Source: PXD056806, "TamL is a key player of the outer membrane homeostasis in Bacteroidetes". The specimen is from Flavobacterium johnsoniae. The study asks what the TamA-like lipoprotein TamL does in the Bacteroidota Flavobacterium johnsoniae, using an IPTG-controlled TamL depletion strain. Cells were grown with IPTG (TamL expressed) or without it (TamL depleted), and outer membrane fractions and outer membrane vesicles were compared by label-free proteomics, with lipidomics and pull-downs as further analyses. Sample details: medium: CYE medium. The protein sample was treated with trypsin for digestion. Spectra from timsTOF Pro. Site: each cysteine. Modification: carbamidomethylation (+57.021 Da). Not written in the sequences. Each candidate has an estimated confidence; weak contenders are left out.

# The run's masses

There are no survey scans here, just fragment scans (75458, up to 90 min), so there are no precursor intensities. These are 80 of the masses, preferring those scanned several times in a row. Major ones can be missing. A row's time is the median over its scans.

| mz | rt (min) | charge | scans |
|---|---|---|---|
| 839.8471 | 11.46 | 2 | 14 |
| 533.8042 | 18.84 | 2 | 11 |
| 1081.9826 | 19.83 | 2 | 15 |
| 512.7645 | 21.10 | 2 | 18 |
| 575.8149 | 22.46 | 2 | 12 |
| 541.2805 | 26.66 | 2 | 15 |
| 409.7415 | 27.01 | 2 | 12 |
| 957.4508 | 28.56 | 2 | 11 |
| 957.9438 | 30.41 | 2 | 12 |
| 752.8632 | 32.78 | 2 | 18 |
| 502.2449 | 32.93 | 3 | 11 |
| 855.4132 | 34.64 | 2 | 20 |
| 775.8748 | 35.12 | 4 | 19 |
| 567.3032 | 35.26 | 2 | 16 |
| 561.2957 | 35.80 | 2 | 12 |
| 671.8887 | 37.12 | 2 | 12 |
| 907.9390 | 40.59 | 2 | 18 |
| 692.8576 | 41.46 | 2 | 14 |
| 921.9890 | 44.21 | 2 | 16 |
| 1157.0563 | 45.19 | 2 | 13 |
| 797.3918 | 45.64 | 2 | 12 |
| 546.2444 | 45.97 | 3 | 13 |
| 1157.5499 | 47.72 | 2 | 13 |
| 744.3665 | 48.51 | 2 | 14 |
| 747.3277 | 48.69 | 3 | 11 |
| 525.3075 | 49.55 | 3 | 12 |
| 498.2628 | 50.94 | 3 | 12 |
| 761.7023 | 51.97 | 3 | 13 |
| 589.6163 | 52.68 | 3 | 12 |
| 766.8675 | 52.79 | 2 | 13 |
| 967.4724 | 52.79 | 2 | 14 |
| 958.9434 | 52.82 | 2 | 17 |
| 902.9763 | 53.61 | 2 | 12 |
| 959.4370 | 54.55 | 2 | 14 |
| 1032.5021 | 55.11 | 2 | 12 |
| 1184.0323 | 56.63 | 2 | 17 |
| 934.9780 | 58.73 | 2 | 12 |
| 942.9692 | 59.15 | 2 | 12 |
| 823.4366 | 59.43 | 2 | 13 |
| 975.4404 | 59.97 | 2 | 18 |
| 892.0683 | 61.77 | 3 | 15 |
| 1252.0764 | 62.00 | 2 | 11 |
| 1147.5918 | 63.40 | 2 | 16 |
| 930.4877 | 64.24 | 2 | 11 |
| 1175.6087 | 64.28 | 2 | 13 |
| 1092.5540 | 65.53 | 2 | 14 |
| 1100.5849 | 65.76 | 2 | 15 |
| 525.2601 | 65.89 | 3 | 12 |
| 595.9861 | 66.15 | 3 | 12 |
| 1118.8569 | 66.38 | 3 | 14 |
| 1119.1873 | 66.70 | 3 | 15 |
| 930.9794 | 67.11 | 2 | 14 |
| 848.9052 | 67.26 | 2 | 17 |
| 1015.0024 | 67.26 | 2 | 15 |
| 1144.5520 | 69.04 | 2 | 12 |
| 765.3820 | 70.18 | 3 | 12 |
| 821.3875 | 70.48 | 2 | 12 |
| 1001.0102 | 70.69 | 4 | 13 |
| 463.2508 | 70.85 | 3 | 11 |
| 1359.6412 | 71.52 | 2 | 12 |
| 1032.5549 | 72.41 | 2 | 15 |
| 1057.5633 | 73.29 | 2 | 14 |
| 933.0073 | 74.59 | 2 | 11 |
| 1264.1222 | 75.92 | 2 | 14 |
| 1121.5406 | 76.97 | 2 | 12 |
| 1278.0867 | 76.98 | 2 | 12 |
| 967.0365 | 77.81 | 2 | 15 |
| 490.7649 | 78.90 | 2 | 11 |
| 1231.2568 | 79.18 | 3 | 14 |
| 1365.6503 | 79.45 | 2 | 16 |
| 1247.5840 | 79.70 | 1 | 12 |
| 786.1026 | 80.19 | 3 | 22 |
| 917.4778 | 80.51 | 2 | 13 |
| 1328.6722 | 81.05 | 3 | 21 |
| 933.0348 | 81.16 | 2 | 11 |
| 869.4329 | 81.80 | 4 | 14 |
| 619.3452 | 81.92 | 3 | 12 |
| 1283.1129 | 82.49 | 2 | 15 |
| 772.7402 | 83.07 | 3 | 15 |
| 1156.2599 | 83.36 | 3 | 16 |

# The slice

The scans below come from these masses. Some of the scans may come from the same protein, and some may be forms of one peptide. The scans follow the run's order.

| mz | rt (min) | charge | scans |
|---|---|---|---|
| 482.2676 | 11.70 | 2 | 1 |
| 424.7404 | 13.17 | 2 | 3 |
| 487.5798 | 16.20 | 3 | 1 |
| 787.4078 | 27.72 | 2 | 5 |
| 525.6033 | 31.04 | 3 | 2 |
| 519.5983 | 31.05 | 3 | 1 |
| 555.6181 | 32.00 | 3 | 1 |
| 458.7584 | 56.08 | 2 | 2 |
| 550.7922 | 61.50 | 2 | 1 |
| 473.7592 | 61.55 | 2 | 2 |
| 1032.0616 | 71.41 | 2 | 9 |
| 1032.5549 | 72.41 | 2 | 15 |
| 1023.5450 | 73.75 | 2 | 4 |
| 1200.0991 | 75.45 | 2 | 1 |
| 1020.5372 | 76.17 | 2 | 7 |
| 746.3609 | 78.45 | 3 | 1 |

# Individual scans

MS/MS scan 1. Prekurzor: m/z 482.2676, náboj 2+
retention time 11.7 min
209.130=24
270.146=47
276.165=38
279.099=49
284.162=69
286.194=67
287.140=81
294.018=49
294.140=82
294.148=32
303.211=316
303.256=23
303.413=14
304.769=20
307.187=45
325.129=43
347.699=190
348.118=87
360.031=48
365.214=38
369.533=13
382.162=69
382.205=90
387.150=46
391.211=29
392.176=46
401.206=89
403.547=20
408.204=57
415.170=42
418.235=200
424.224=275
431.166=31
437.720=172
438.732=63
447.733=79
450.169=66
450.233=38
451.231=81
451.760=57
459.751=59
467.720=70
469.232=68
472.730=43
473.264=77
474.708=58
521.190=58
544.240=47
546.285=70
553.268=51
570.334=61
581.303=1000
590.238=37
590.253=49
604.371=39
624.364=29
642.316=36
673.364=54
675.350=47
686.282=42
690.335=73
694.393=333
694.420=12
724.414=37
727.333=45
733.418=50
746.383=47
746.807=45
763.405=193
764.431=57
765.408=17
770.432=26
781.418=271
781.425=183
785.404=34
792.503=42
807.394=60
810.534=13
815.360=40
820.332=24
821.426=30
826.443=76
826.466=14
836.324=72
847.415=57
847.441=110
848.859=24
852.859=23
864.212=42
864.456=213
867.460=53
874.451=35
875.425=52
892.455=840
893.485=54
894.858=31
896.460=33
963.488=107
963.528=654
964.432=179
Identified fragments:
y2 303.211
y3 418.235
y4 581.303
y5 694.393
y5^2 347.699
y6 781.418
y6^2 391.211
y7 864.456
b3 270.146
b5 546.285
y6-18 763.405
y6-18^2 382.205
y7-17 847.441
y7-17^2 424.224
b4-18 365.214
parent-18^2 473.264
parent 963.528
int(T[Dehydrated]SL) 284.162
Hits: {"VT[Dehydrated]SLYDKR": "45%", "VTS[Dehydrated]LYDKR": "45%"}
Localization is not certain.
Protein: SusC-like TonB-dependent receptor (Fjoh_4559, A5FB67)

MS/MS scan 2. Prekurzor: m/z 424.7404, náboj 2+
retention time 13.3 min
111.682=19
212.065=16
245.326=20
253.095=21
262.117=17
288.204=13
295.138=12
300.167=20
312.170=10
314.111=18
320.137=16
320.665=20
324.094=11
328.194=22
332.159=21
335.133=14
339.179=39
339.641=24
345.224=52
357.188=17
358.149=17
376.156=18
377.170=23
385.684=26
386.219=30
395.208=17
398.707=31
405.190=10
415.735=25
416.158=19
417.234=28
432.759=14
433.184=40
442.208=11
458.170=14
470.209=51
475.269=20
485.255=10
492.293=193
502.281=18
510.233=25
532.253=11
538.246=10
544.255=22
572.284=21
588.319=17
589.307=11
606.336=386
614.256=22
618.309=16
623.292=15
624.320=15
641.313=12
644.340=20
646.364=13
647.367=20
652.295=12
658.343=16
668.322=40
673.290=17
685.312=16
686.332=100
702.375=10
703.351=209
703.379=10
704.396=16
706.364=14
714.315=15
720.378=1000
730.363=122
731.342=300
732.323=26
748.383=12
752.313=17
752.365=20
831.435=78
Identified fragments:
y2 288.204
y3 345.224
y4 492.293
y5 606.336
y6 720.378
b3 357.188
y3-17 328.194
y4-17 475.269
y5-17 589.307
y6-17 703.351
b3-18 339.179
b5-17 544.255
parent-18^2 415.735
int(NF) 262.117
int(NNFG) 433.184
Hits: {"KNNFGIR": "99%"}
Protein: SusC-like TonB-dependent receptor (Fjoh_4559, A5FB67)

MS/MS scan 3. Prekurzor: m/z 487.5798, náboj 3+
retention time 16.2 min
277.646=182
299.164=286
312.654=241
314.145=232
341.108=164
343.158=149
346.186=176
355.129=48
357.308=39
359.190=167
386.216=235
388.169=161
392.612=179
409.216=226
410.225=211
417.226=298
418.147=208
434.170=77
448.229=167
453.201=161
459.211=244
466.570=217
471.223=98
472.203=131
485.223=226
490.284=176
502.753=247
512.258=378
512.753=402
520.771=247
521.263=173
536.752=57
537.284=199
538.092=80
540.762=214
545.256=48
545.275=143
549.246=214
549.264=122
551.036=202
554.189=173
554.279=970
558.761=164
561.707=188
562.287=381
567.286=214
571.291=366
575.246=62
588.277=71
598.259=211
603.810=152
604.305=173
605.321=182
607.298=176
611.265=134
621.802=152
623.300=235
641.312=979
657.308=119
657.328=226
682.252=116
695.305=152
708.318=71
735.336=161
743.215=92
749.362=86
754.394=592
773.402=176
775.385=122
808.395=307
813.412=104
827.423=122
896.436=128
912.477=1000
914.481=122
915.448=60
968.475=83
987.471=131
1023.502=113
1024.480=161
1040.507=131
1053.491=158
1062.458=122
Identified fragments:
y3 346.186
y4 417.226
y5 554.279
y5^2 277.646
y6 641.312
y7 754.394
y9 912.477
y10 1040.507
y10^2 520.771
y11^2 571.291
y12^2 621.802
y13^2 657.328
b5 549.264
y6-18 623.300
y9-17^2 448.229
y10-17 1023.502
y10-17^2 512.258
y11-18^2 562.287
b6-18 588.277
int(GTLS) 359.190
Hits: {"FATTQGTLSHANGR": "99%"}
Protein: SusC-like TonB-dependent receptor (Fjoh_4559, A5FB67)

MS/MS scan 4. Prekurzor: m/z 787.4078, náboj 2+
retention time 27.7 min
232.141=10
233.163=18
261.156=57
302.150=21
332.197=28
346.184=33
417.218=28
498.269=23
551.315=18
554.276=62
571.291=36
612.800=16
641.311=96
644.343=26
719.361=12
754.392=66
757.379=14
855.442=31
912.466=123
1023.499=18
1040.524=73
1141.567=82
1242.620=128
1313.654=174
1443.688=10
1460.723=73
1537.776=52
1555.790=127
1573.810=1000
Compared with scan 3, this peptide measures about 113.08 Da heavier. Recurring here: that scan's y3, y4, y5, y6, y7, y9, y10 and y11^2.
Identified fragments:
y2 232.141
y3 346.184
y4 417.218
y5 554.276
y6 641.311
y7 754.392
y8 855.442
y9 912.466
y10 1040.524
y11 1141.567
y11^2 571.291
y12 1242.620
y13 1313.654
y14 1460.723
b2 261.156
b3 332.197
y10-17 1023.499
y12-18^2 612.800
y14-17 1443.688
b6-18 644.343
a2 233.163
parent 1573.810
Hits: {"IFATTQGTLSHANGR": "99%"}
Protein: SusC-like TonB-dependent receptor (Fjoh_4559, A5FB67)

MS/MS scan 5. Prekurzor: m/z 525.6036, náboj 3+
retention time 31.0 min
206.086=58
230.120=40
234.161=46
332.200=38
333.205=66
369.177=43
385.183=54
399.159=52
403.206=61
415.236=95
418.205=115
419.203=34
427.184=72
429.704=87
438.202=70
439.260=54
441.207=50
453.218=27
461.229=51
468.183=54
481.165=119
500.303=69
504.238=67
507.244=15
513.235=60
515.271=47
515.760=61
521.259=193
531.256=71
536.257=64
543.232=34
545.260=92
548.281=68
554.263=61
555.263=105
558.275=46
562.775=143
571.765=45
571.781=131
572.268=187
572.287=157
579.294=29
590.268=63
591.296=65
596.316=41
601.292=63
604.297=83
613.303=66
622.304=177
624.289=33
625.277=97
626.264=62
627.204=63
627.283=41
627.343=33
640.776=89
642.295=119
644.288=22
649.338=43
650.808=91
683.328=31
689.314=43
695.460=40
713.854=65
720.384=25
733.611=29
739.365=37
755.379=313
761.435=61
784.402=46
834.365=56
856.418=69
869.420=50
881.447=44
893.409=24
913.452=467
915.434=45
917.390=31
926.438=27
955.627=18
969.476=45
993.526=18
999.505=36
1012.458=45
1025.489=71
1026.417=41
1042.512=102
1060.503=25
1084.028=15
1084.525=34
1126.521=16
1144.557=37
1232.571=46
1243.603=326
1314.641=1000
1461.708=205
Compared with scan 4, this peptide measures about 0.99 Da heavier. The peaks in common include that scan's b3. Shifted by that mass: that scan's y4 to 418.205, y5 to 555.263, y6 to 642.295, y7 to 755.379, y9 to 913.452.
Identified fragments:
y4 418.205
y5 555.263
y6 642.295
y7 755.379
y9 913.452
y10^2 521.259
y11^2 571.781
y12 1243.603
y12^2 622.304
y13 1314.641
y14 1461.708
b3 332.200
y6-18 624.289
y11-18^2 562.775
y12-18^2 613.303
b4-18 415.236
y11^2 13C 572.287
Hits: {"IFATTQGTLSHAN[Deamidated]GR": "85%"}
Protein: SusC-like TonB-dependent receptor (Fjoh_4559, A5FB67)

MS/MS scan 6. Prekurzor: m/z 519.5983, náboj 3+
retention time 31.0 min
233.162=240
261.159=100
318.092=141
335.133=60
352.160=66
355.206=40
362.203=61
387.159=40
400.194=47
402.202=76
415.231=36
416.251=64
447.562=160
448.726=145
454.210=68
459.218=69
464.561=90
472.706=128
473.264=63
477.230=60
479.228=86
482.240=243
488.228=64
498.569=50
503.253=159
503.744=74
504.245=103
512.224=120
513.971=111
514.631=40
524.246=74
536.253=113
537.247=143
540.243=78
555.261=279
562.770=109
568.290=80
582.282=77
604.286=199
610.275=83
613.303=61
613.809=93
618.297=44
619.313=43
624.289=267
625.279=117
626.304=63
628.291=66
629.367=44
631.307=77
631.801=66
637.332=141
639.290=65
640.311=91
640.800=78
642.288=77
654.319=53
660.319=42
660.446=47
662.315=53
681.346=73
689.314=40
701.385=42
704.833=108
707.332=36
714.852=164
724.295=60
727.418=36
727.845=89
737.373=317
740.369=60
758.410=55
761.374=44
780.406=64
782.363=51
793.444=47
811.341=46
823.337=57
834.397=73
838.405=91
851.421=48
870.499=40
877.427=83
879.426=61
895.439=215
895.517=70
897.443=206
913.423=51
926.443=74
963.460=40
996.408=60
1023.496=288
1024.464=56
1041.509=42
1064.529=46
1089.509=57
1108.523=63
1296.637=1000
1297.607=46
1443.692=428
Against scan 4, the neutral mass is about 17.03 Da lighter. The peaks in common include scan 4's b2. Shifted by that mass: that scan's y4 to 400.194, y5 to 537.247, y6 to 624.289, y7 to 737.373, y8 to 838.405.
Identified fragments:
y4 400.194
y5 537.247
y6 624.289
y7 737.373
y8 838.405
y9 895.439
y10 1023.496
y11^2 562.770
y12^2 613.303
y13 1296.637
y14 1443.692
b2 261.159
y9-18 877.427
y10-18^2 503.253
y10-17^2 503.744
y12-18^2 604.286
y13-17^2 640.311
b4-18 415.231
b13-18^2 654.319
a2 233.162
y12^2 13C 613.809
Hits: {"IFATTQGTLSHAN[Ammonia-loss]GR": "70%"}
Protein: SusC-like TonB-dependent receptor (Fjoh_4559, A5FB67), if the peptide is right

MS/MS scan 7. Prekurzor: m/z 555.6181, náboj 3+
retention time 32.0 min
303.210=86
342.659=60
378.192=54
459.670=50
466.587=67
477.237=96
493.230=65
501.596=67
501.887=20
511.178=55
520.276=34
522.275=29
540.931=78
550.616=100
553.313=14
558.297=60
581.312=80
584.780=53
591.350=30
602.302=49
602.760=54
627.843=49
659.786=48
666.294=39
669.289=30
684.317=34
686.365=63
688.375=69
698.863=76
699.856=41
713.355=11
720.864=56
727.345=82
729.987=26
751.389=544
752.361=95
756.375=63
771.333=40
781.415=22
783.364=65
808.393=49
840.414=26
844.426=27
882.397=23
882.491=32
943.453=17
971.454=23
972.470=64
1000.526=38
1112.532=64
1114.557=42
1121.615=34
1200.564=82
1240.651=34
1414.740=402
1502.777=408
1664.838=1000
Identified fragments:
y2 303.210
y4 581.312
y6 781.415
y11 1414.740
y12^2 751.389
b5 684.317
b5^2 342.659
b6 783.364
b8 971.454
y11-18^2 698.863
b4-17 511.178
b5-18 666.294
parent 1664.838
int(LYDK) 520.276
Hits: {"YSYNRVTSLYDKR": "99%"}
Protein: SusC-like TonB-dependent receptor (Fjoh_4559, A5FB67)

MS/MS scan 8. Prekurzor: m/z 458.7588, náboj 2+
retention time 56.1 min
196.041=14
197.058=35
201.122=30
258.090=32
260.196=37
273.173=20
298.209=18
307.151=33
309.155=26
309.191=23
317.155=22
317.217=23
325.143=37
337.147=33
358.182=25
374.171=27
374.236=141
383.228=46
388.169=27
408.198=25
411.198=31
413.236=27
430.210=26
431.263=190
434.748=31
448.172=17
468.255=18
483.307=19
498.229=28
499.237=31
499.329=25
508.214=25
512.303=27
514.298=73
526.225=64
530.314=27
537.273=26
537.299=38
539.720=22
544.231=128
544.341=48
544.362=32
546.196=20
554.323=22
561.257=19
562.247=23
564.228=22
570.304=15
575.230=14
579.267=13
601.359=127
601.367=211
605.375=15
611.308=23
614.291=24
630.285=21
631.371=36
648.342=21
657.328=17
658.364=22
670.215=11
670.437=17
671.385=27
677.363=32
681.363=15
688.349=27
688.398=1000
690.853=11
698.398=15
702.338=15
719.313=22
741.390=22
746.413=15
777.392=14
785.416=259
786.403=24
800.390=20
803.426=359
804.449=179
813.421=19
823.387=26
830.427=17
Identified fragments:
y2 260.196
y3 317.217
y4 374.236
y5 431.263
y6 544.341
y7 601.367
y8 688.398
y9 803.426
b8 657.328
y8-17 671.385
y9-18 785.416
y9-17 786.403
b5-18 468.255
a2 201.122
Hits: {"LDSGIGGGLK": "99%"}
Protein: SusC-like TonB-dependent receptor (Fjoh_4559, A5FB67)

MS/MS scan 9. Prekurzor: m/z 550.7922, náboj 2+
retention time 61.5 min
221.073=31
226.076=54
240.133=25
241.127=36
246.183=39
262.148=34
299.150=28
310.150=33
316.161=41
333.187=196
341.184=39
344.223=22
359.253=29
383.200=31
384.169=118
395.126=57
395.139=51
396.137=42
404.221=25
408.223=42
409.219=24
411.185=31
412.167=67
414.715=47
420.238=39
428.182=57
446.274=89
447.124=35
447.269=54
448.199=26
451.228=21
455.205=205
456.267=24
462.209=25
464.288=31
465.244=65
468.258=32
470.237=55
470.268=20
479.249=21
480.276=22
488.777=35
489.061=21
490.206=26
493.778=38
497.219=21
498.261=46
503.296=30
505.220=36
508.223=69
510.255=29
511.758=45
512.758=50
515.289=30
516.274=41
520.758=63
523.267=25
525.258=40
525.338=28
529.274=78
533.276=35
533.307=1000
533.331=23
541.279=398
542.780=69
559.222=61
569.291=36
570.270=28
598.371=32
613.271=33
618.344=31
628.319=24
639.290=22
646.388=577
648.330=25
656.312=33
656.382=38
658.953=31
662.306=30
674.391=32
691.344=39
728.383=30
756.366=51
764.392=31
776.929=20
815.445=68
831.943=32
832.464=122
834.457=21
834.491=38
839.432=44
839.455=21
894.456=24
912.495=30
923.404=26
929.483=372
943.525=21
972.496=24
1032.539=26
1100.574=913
Identified fragments:
y2 262.148
y3 333.187
y4 446.274
y5 533.307
y6 646.388
y7 832.464
b4 455.205
b8 839.432
y3-17 316.161
y5-18 515.289
y5-17 516.274
y7-17 815.445
y7-17^2 408.223
y8-17 929.483
y8-17^2 465.244
a3 241.127
int(T[Dehydrated]NW) 384.169
Hits: {"AT[Dehydrated]NWLSIASR": "85%"}
Protein: SusC-like TonB-dependent receptor (Fjoh_4559, A5FB67)

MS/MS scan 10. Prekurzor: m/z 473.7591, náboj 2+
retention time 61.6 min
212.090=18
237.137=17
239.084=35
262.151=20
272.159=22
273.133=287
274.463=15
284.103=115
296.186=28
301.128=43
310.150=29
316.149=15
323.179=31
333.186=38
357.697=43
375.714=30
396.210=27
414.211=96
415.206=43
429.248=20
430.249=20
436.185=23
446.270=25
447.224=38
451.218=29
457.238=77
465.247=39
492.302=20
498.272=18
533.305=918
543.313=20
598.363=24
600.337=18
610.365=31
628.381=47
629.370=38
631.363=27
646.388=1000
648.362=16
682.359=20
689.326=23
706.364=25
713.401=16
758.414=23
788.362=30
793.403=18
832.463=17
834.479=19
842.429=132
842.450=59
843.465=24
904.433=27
Against scan 9, this peptide measures about 154.07 Da lighter. Recurring here: scan 9's y2, y3, y4, y5, y6 and y7.
Identified fragments:
y2 262.151
y3 333.186
y4 446.270
y5 533.305
y6 646.388
y7 832.463
b2 301.128
b3 414.211
y4-17 429.248
y6-18 628.381
b2-17 284.103
a2 273.133
parent-17^2 465.247
int(SIA) 272.159
Hits: {"NWLSIASR": "99%"}
Protein: SusC-like TonB-dependent receptor (Fjoh_4559, A5FB67)

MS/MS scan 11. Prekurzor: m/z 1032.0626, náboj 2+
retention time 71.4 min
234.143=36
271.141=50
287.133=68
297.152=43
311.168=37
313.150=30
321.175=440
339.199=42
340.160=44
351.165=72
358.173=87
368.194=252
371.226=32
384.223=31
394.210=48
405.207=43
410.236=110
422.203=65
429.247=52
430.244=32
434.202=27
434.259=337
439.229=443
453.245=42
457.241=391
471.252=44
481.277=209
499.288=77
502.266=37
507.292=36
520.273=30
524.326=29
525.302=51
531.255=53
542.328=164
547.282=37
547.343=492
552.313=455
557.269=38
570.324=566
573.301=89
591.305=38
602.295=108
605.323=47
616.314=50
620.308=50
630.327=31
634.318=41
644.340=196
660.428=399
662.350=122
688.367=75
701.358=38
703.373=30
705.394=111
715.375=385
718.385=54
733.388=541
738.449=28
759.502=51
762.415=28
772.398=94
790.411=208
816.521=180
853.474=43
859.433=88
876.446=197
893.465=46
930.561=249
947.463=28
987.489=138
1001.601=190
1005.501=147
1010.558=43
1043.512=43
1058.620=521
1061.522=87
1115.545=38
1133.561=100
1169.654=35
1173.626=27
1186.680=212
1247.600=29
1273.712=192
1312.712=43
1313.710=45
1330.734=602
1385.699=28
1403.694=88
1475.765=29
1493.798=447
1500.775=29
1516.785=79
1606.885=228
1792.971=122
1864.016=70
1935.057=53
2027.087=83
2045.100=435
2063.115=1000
Identified fragments:
y2 234.143
y3 321.175
y4 434.259
y5 547.343
y6 660.428
y7 759.502
y8 816.521
y9 930.561
y10 1001.601
y11 1058.620
y12 1186.680
y13 1273.712
y14 1330.734
y15 1493.798
y16 1606.885
y17^2 853.474
y18 1792.971
y19 1864.016
y20 1935.057
b4 271.141
b5 358.173
b6 457.241
b7 570.324
b8 733.388
b9 790.411
b11 1005.501
b13 1133.561
b14 1247.600
b16 1403.694
b17 1516.785
y12-17 1169.654
y14-18 1312.712
y14-17 1313.710
b5-18 340.160
b6-18 439.229
b7-18 552.313
b8-18 715.375
b9-18 772.398
b10-18 859.433
b11-18 987.489
b13-18 1115.545
a6 429.247
a7 542.328
a8 705.394
a9 762.415
parent 2063.115
int(NGVI) 384.223
Hits: {"GAAASVLYGSQGANGVILLSSK": "99%"}
Protein: SusC-like TonB-dependent receptor (Fjoh_4559, A5FB67)

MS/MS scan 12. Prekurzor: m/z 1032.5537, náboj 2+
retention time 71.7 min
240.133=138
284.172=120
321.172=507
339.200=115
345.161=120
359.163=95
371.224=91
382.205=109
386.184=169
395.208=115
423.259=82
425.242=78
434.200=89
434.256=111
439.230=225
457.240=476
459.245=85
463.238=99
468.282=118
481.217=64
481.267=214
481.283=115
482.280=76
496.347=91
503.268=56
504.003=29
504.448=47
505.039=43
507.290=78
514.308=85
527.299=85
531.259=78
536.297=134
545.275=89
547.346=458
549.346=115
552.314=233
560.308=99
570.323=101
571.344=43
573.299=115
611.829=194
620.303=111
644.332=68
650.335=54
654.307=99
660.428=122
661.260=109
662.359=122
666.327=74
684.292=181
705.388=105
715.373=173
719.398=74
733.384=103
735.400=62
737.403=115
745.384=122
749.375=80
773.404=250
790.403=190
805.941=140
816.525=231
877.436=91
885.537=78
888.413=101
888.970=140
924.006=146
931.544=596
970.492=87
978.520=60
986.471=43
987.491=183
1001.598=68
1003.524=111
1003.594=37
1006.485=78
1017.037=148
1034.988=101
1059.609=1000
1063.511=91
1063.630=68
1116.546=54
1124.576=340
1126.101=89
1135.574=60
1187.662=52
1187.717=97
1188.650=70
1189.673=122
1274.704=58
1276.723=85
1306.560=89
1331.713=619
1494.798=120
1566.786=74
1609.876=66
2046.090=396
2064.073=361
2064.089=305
Against scan 11, the neutral mass is about 0.98 Da heavier. Shared peaks include that scan's b7, b8, b9, y3, y4, y5, y6 and y8. Moved by the same mass: that scan's y9 to 931.544, y11 to 1059.609, y12 to 1187.662, y13 to 1274.704, y14 to 1331.713.
Identified fragments:
y3 321.172
y4 434.256
y5 547.346
y6 660.428
y8 816.525
y9 931.544
y11 1059.609
y12 1187.662
y13 1274.704
y14 1331.713
y15 1494.798
b6 457.240
b7 570.323
b8 733.384
b9 790.403
b10 877.436
y18-17^2 888.970
y19-18^2 924.006
b6-18 439.230
b7-18 552.314
b8-18 715.373
b11-18 987.491
b13-17 1116.546
a8 705.388
parent 2064.089
Hits: {"GAAASVLYGSQGAN[Deamidated]GVILLSSK": "99%"}
Protein: SusC-like TonB-dependent receptor (Fjoh_4559, A5FB67)

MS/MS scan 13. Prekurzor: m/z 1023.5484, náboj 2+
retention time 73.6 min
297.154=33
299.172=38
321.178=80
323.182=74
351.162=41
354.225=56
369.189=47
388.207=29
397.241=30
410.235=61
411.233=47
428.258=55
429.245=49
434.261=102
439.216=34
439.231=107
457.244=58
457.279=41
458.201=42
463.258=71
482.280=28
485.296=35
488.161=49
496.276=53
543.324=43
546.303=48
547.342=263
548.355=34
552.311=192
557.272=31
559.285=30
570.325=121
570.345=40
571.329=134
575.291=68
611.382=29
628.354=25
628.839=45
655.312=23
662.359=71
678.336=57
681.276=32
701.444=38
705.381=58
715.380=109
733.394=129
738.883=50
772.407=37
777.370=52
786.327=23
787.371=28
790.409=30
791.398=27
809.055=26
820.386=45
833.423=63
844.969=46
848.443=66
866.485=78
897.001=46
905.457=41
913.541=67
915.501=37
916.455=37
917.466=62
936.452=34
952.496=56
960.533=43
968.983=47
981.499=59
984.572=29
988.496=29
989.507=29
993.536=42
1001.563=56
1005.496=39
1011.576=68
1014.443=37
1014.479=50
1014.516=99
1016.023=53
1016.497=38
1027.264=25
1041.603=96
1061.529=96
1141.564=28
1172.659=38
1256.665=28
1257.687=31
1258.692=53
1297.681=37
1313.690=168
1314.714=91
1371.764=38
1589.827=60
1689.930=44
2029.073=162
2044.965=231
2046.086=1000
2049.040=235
Against scan 11, the neutral mass is about 17.03 Da lighter. Shared peaks include that scan's b6, b7, b8, b9, b11, y3, y4 and y5. Moved by the same mass: that scan's y9 to 913.541, y10 to 984.572, y11 to 1041.603, y13 to 1256.665, y14 to 1313.690.
Identified fragments:
y3 321.178
y4 434.261
y5 547.342
y9 913.541
y10 984.572
y11 1041.603
y13 1256.665
y13^2 628.839
y14 1313.690
y15^2 738.883
y16 1589.827
y17^2 844.969
b6 457.244
b7 570.325
b8 733.394
b9 790.409
b11 1005.496
y19-17^2 915.501
b6-18 439.231
b7-18 552.311
b8-18 715.380
b9-18 772.407
a6 429.245
parent 2046.086
int(SVLY) 463.258
Hits: {"GAAASVLYGSQGAN[Ammonia-loss]GVILLSSK": "70%"}
Protein: SusC-like TonB-dependent receptor (Fjoh_4559, A5FB67), if the peptide is right

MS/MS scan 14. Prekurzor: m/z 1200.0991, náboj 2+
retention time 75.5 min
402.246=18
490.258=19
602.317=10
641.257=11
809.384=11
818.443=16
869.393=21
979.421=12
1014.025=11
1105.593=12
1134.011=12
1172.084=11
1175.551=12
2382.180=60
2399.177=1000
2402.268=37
Identified fragments:
y4 490.258
y7 818.443
y10 1105.593
y19^2 1014.025
parent 2399.177
Hits: {"IGSDFSFNANIGASVTNTLTNQK": "60%"}
Protein: SusC-like TonB-dependent receptor (Fjoh_4559, A5FB67), if the peptide is right

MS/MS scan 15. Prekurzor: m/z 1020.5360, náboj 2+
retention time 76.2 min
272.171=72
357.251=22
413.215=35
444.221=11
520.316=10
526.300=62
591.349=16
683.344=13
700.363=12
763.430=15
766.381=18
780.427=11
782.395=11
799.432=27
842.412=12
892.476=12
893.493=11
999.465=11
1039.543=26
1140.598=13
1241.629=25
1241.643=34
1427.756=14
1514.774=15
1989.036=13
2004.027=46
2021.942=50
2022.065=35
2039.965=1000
Identified fragments:
y3 357.251
y4 520.316
y5 591.349
y7 763.430
y8 892.476
y9 1039.543
y10 1140.598
y11 1241.643
y13 1427.756
y14 1514.774
b4 413.215
b5 526.300
b7 700.363
b8 799.432
b7-17 683.344
b8-17 782.395
Hits: {"ANINLSSVTTFETAAYLPK": "99%"}
Protein: SusC-like TonB-dependent receptor (Fjoh_4559, A5FB67)

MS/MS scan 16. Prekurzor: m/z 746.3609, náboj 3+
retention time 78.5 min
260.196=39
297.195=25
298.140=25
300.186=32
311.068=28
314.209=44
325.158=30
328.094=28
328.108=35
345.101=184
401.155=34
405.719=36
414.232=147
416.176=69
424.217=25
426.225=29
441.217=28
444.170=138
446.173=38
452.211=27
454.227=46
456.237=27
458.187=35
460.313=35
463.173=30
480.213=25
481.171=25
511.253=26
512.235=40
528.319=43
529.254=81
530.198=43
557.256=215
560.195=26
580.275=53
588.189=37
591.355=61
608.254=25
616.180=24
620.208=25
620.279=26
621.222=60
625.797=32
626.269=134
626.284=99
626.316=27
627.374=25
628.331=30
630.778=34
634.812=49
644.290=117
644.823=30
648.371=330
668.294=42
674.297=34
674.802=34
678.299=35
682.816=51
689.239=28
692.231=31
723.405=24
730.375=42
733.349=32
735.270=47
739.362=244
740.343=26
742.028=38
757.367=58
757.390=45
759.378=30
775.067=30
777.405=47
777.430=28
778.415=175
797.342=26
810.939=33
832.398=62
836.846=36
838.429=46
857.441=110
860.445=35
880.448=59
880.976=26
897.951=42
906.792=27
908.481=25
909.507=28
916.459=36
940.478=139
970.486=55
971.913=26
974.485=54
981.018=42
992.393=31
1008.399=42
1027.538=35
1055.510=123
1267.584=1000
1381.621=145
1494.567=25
Identified fragments:
y2 260.196
y4 460.313
y5 591.355
y6 648.371
y7 777.405
y8 940.478
y9 1055.510
y11 1267.584
y12 1381.621
b4 345.101
b5 444.170
b6 557.256
b7 644.290
b8 757.367
b10 970.486
y12-17^2 682.816
y15-17^2 832.398
b7-18 626.284
b8-18 739.362
b9-18 838.429
a5 416.176
parent-18^3 740.343
int(ISL) 314.209
int(SLVN) 414.232
int(YEGM) 481.171
Hits: {"DGGDVISLVNPDDYEGMTVLK": "99%"}
Protein: SusC-like TonB-dependent receptor (Fjoh_4559, A5FB67)

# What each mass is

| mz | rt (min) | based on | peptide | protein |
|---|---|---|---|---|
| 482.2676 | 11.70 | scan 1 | VT[Dehydrated]SLYDKR (site uncertain) | SusC-like TonB-dependent receptor (A5FB67) |
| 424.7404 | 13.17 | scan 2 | KNNFGIR | SusC-like TonB-dependent receptor (A5FB67) |
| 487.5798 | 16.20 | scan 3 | FATTQGTLSHANGR | SusC-like TonB-dependent receptor (A5FB67) |
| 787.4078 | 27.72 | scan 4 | IFATTQGTLSHANGR | SusC-like TonB-dependent receptor (A5FB67) |
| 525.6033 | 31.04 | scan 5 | IFATTQGTLSHAN[Deamidated]GR | SusC-like TonB-dependent receptor (A5FB67) |
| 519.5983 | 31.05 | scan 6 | IFATTQGTLSHAN[Ammonia-loss]GR (uncertain) | SusC-like TonB-dependent receptor (A5FB67), if the peptide is right |
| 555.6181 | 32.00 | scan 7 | YSYNRVTSLYDKR | SusC-like TonB-dependent receptor (A5FB67) |
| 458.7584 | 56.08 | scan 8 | LDSGIGGGLK | SusC-like TonB-dependent receptor (A5FB67) |
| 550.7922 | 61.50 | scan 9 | AT[Dehydrated]NWLSIASR | SusC-like TonB-dependent receptor (A5FB67) |
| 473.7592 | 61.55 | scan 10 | NWLSIASR | SusC-like TonB-dependent receptor (A5FB67) |
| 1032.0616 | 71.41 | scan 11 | GAAASVLYGSQGANGVILLSSK | SusC-like TonB-dependent receptor (A5FB67) |
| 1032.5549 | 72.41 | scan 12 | GAAASVLYGSQGAN[Deamidated]GVILLSSK | SusC-like TonB-dependent receptor (A5FB67) |
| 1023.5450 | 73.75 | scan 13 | GAAASVLYGSQGAN[Ammonia-loss]GVILLSSK (uncertain) | SusC-like TonB-dependent receptor (A5FB67), if the peptide is right |
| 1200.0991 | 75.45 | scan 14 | IGSDFSFNANIGASVTNTLTNQK (uncertain) | SusC-like TonB-dependent receptor (A5FB67), if the peptide is right |
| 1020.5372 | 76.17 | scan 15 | ANINLSSVTTFETAAYLPK | SusC-like TonB-dependent receptor (A5FB67) |
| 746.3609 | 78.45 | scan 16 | DGGDVISLVNPDDYEGMTVLK | SusC-like TonB-dependent receptor (A5FB67) |

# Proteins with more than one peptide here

- Scans 1, 2, 3, 4, 5, 7, 8, 9, 10, 11, 12, 15 and 16: 11 peptides of SusC-like TonB-dependent receptor (Fjoh_4559, A5FB67). These scans cover residues 206-248, 255-273, 343-349, 454-491 and 539-548 of its 1010 residues. Scans 6, 13 and 14 may belong here too.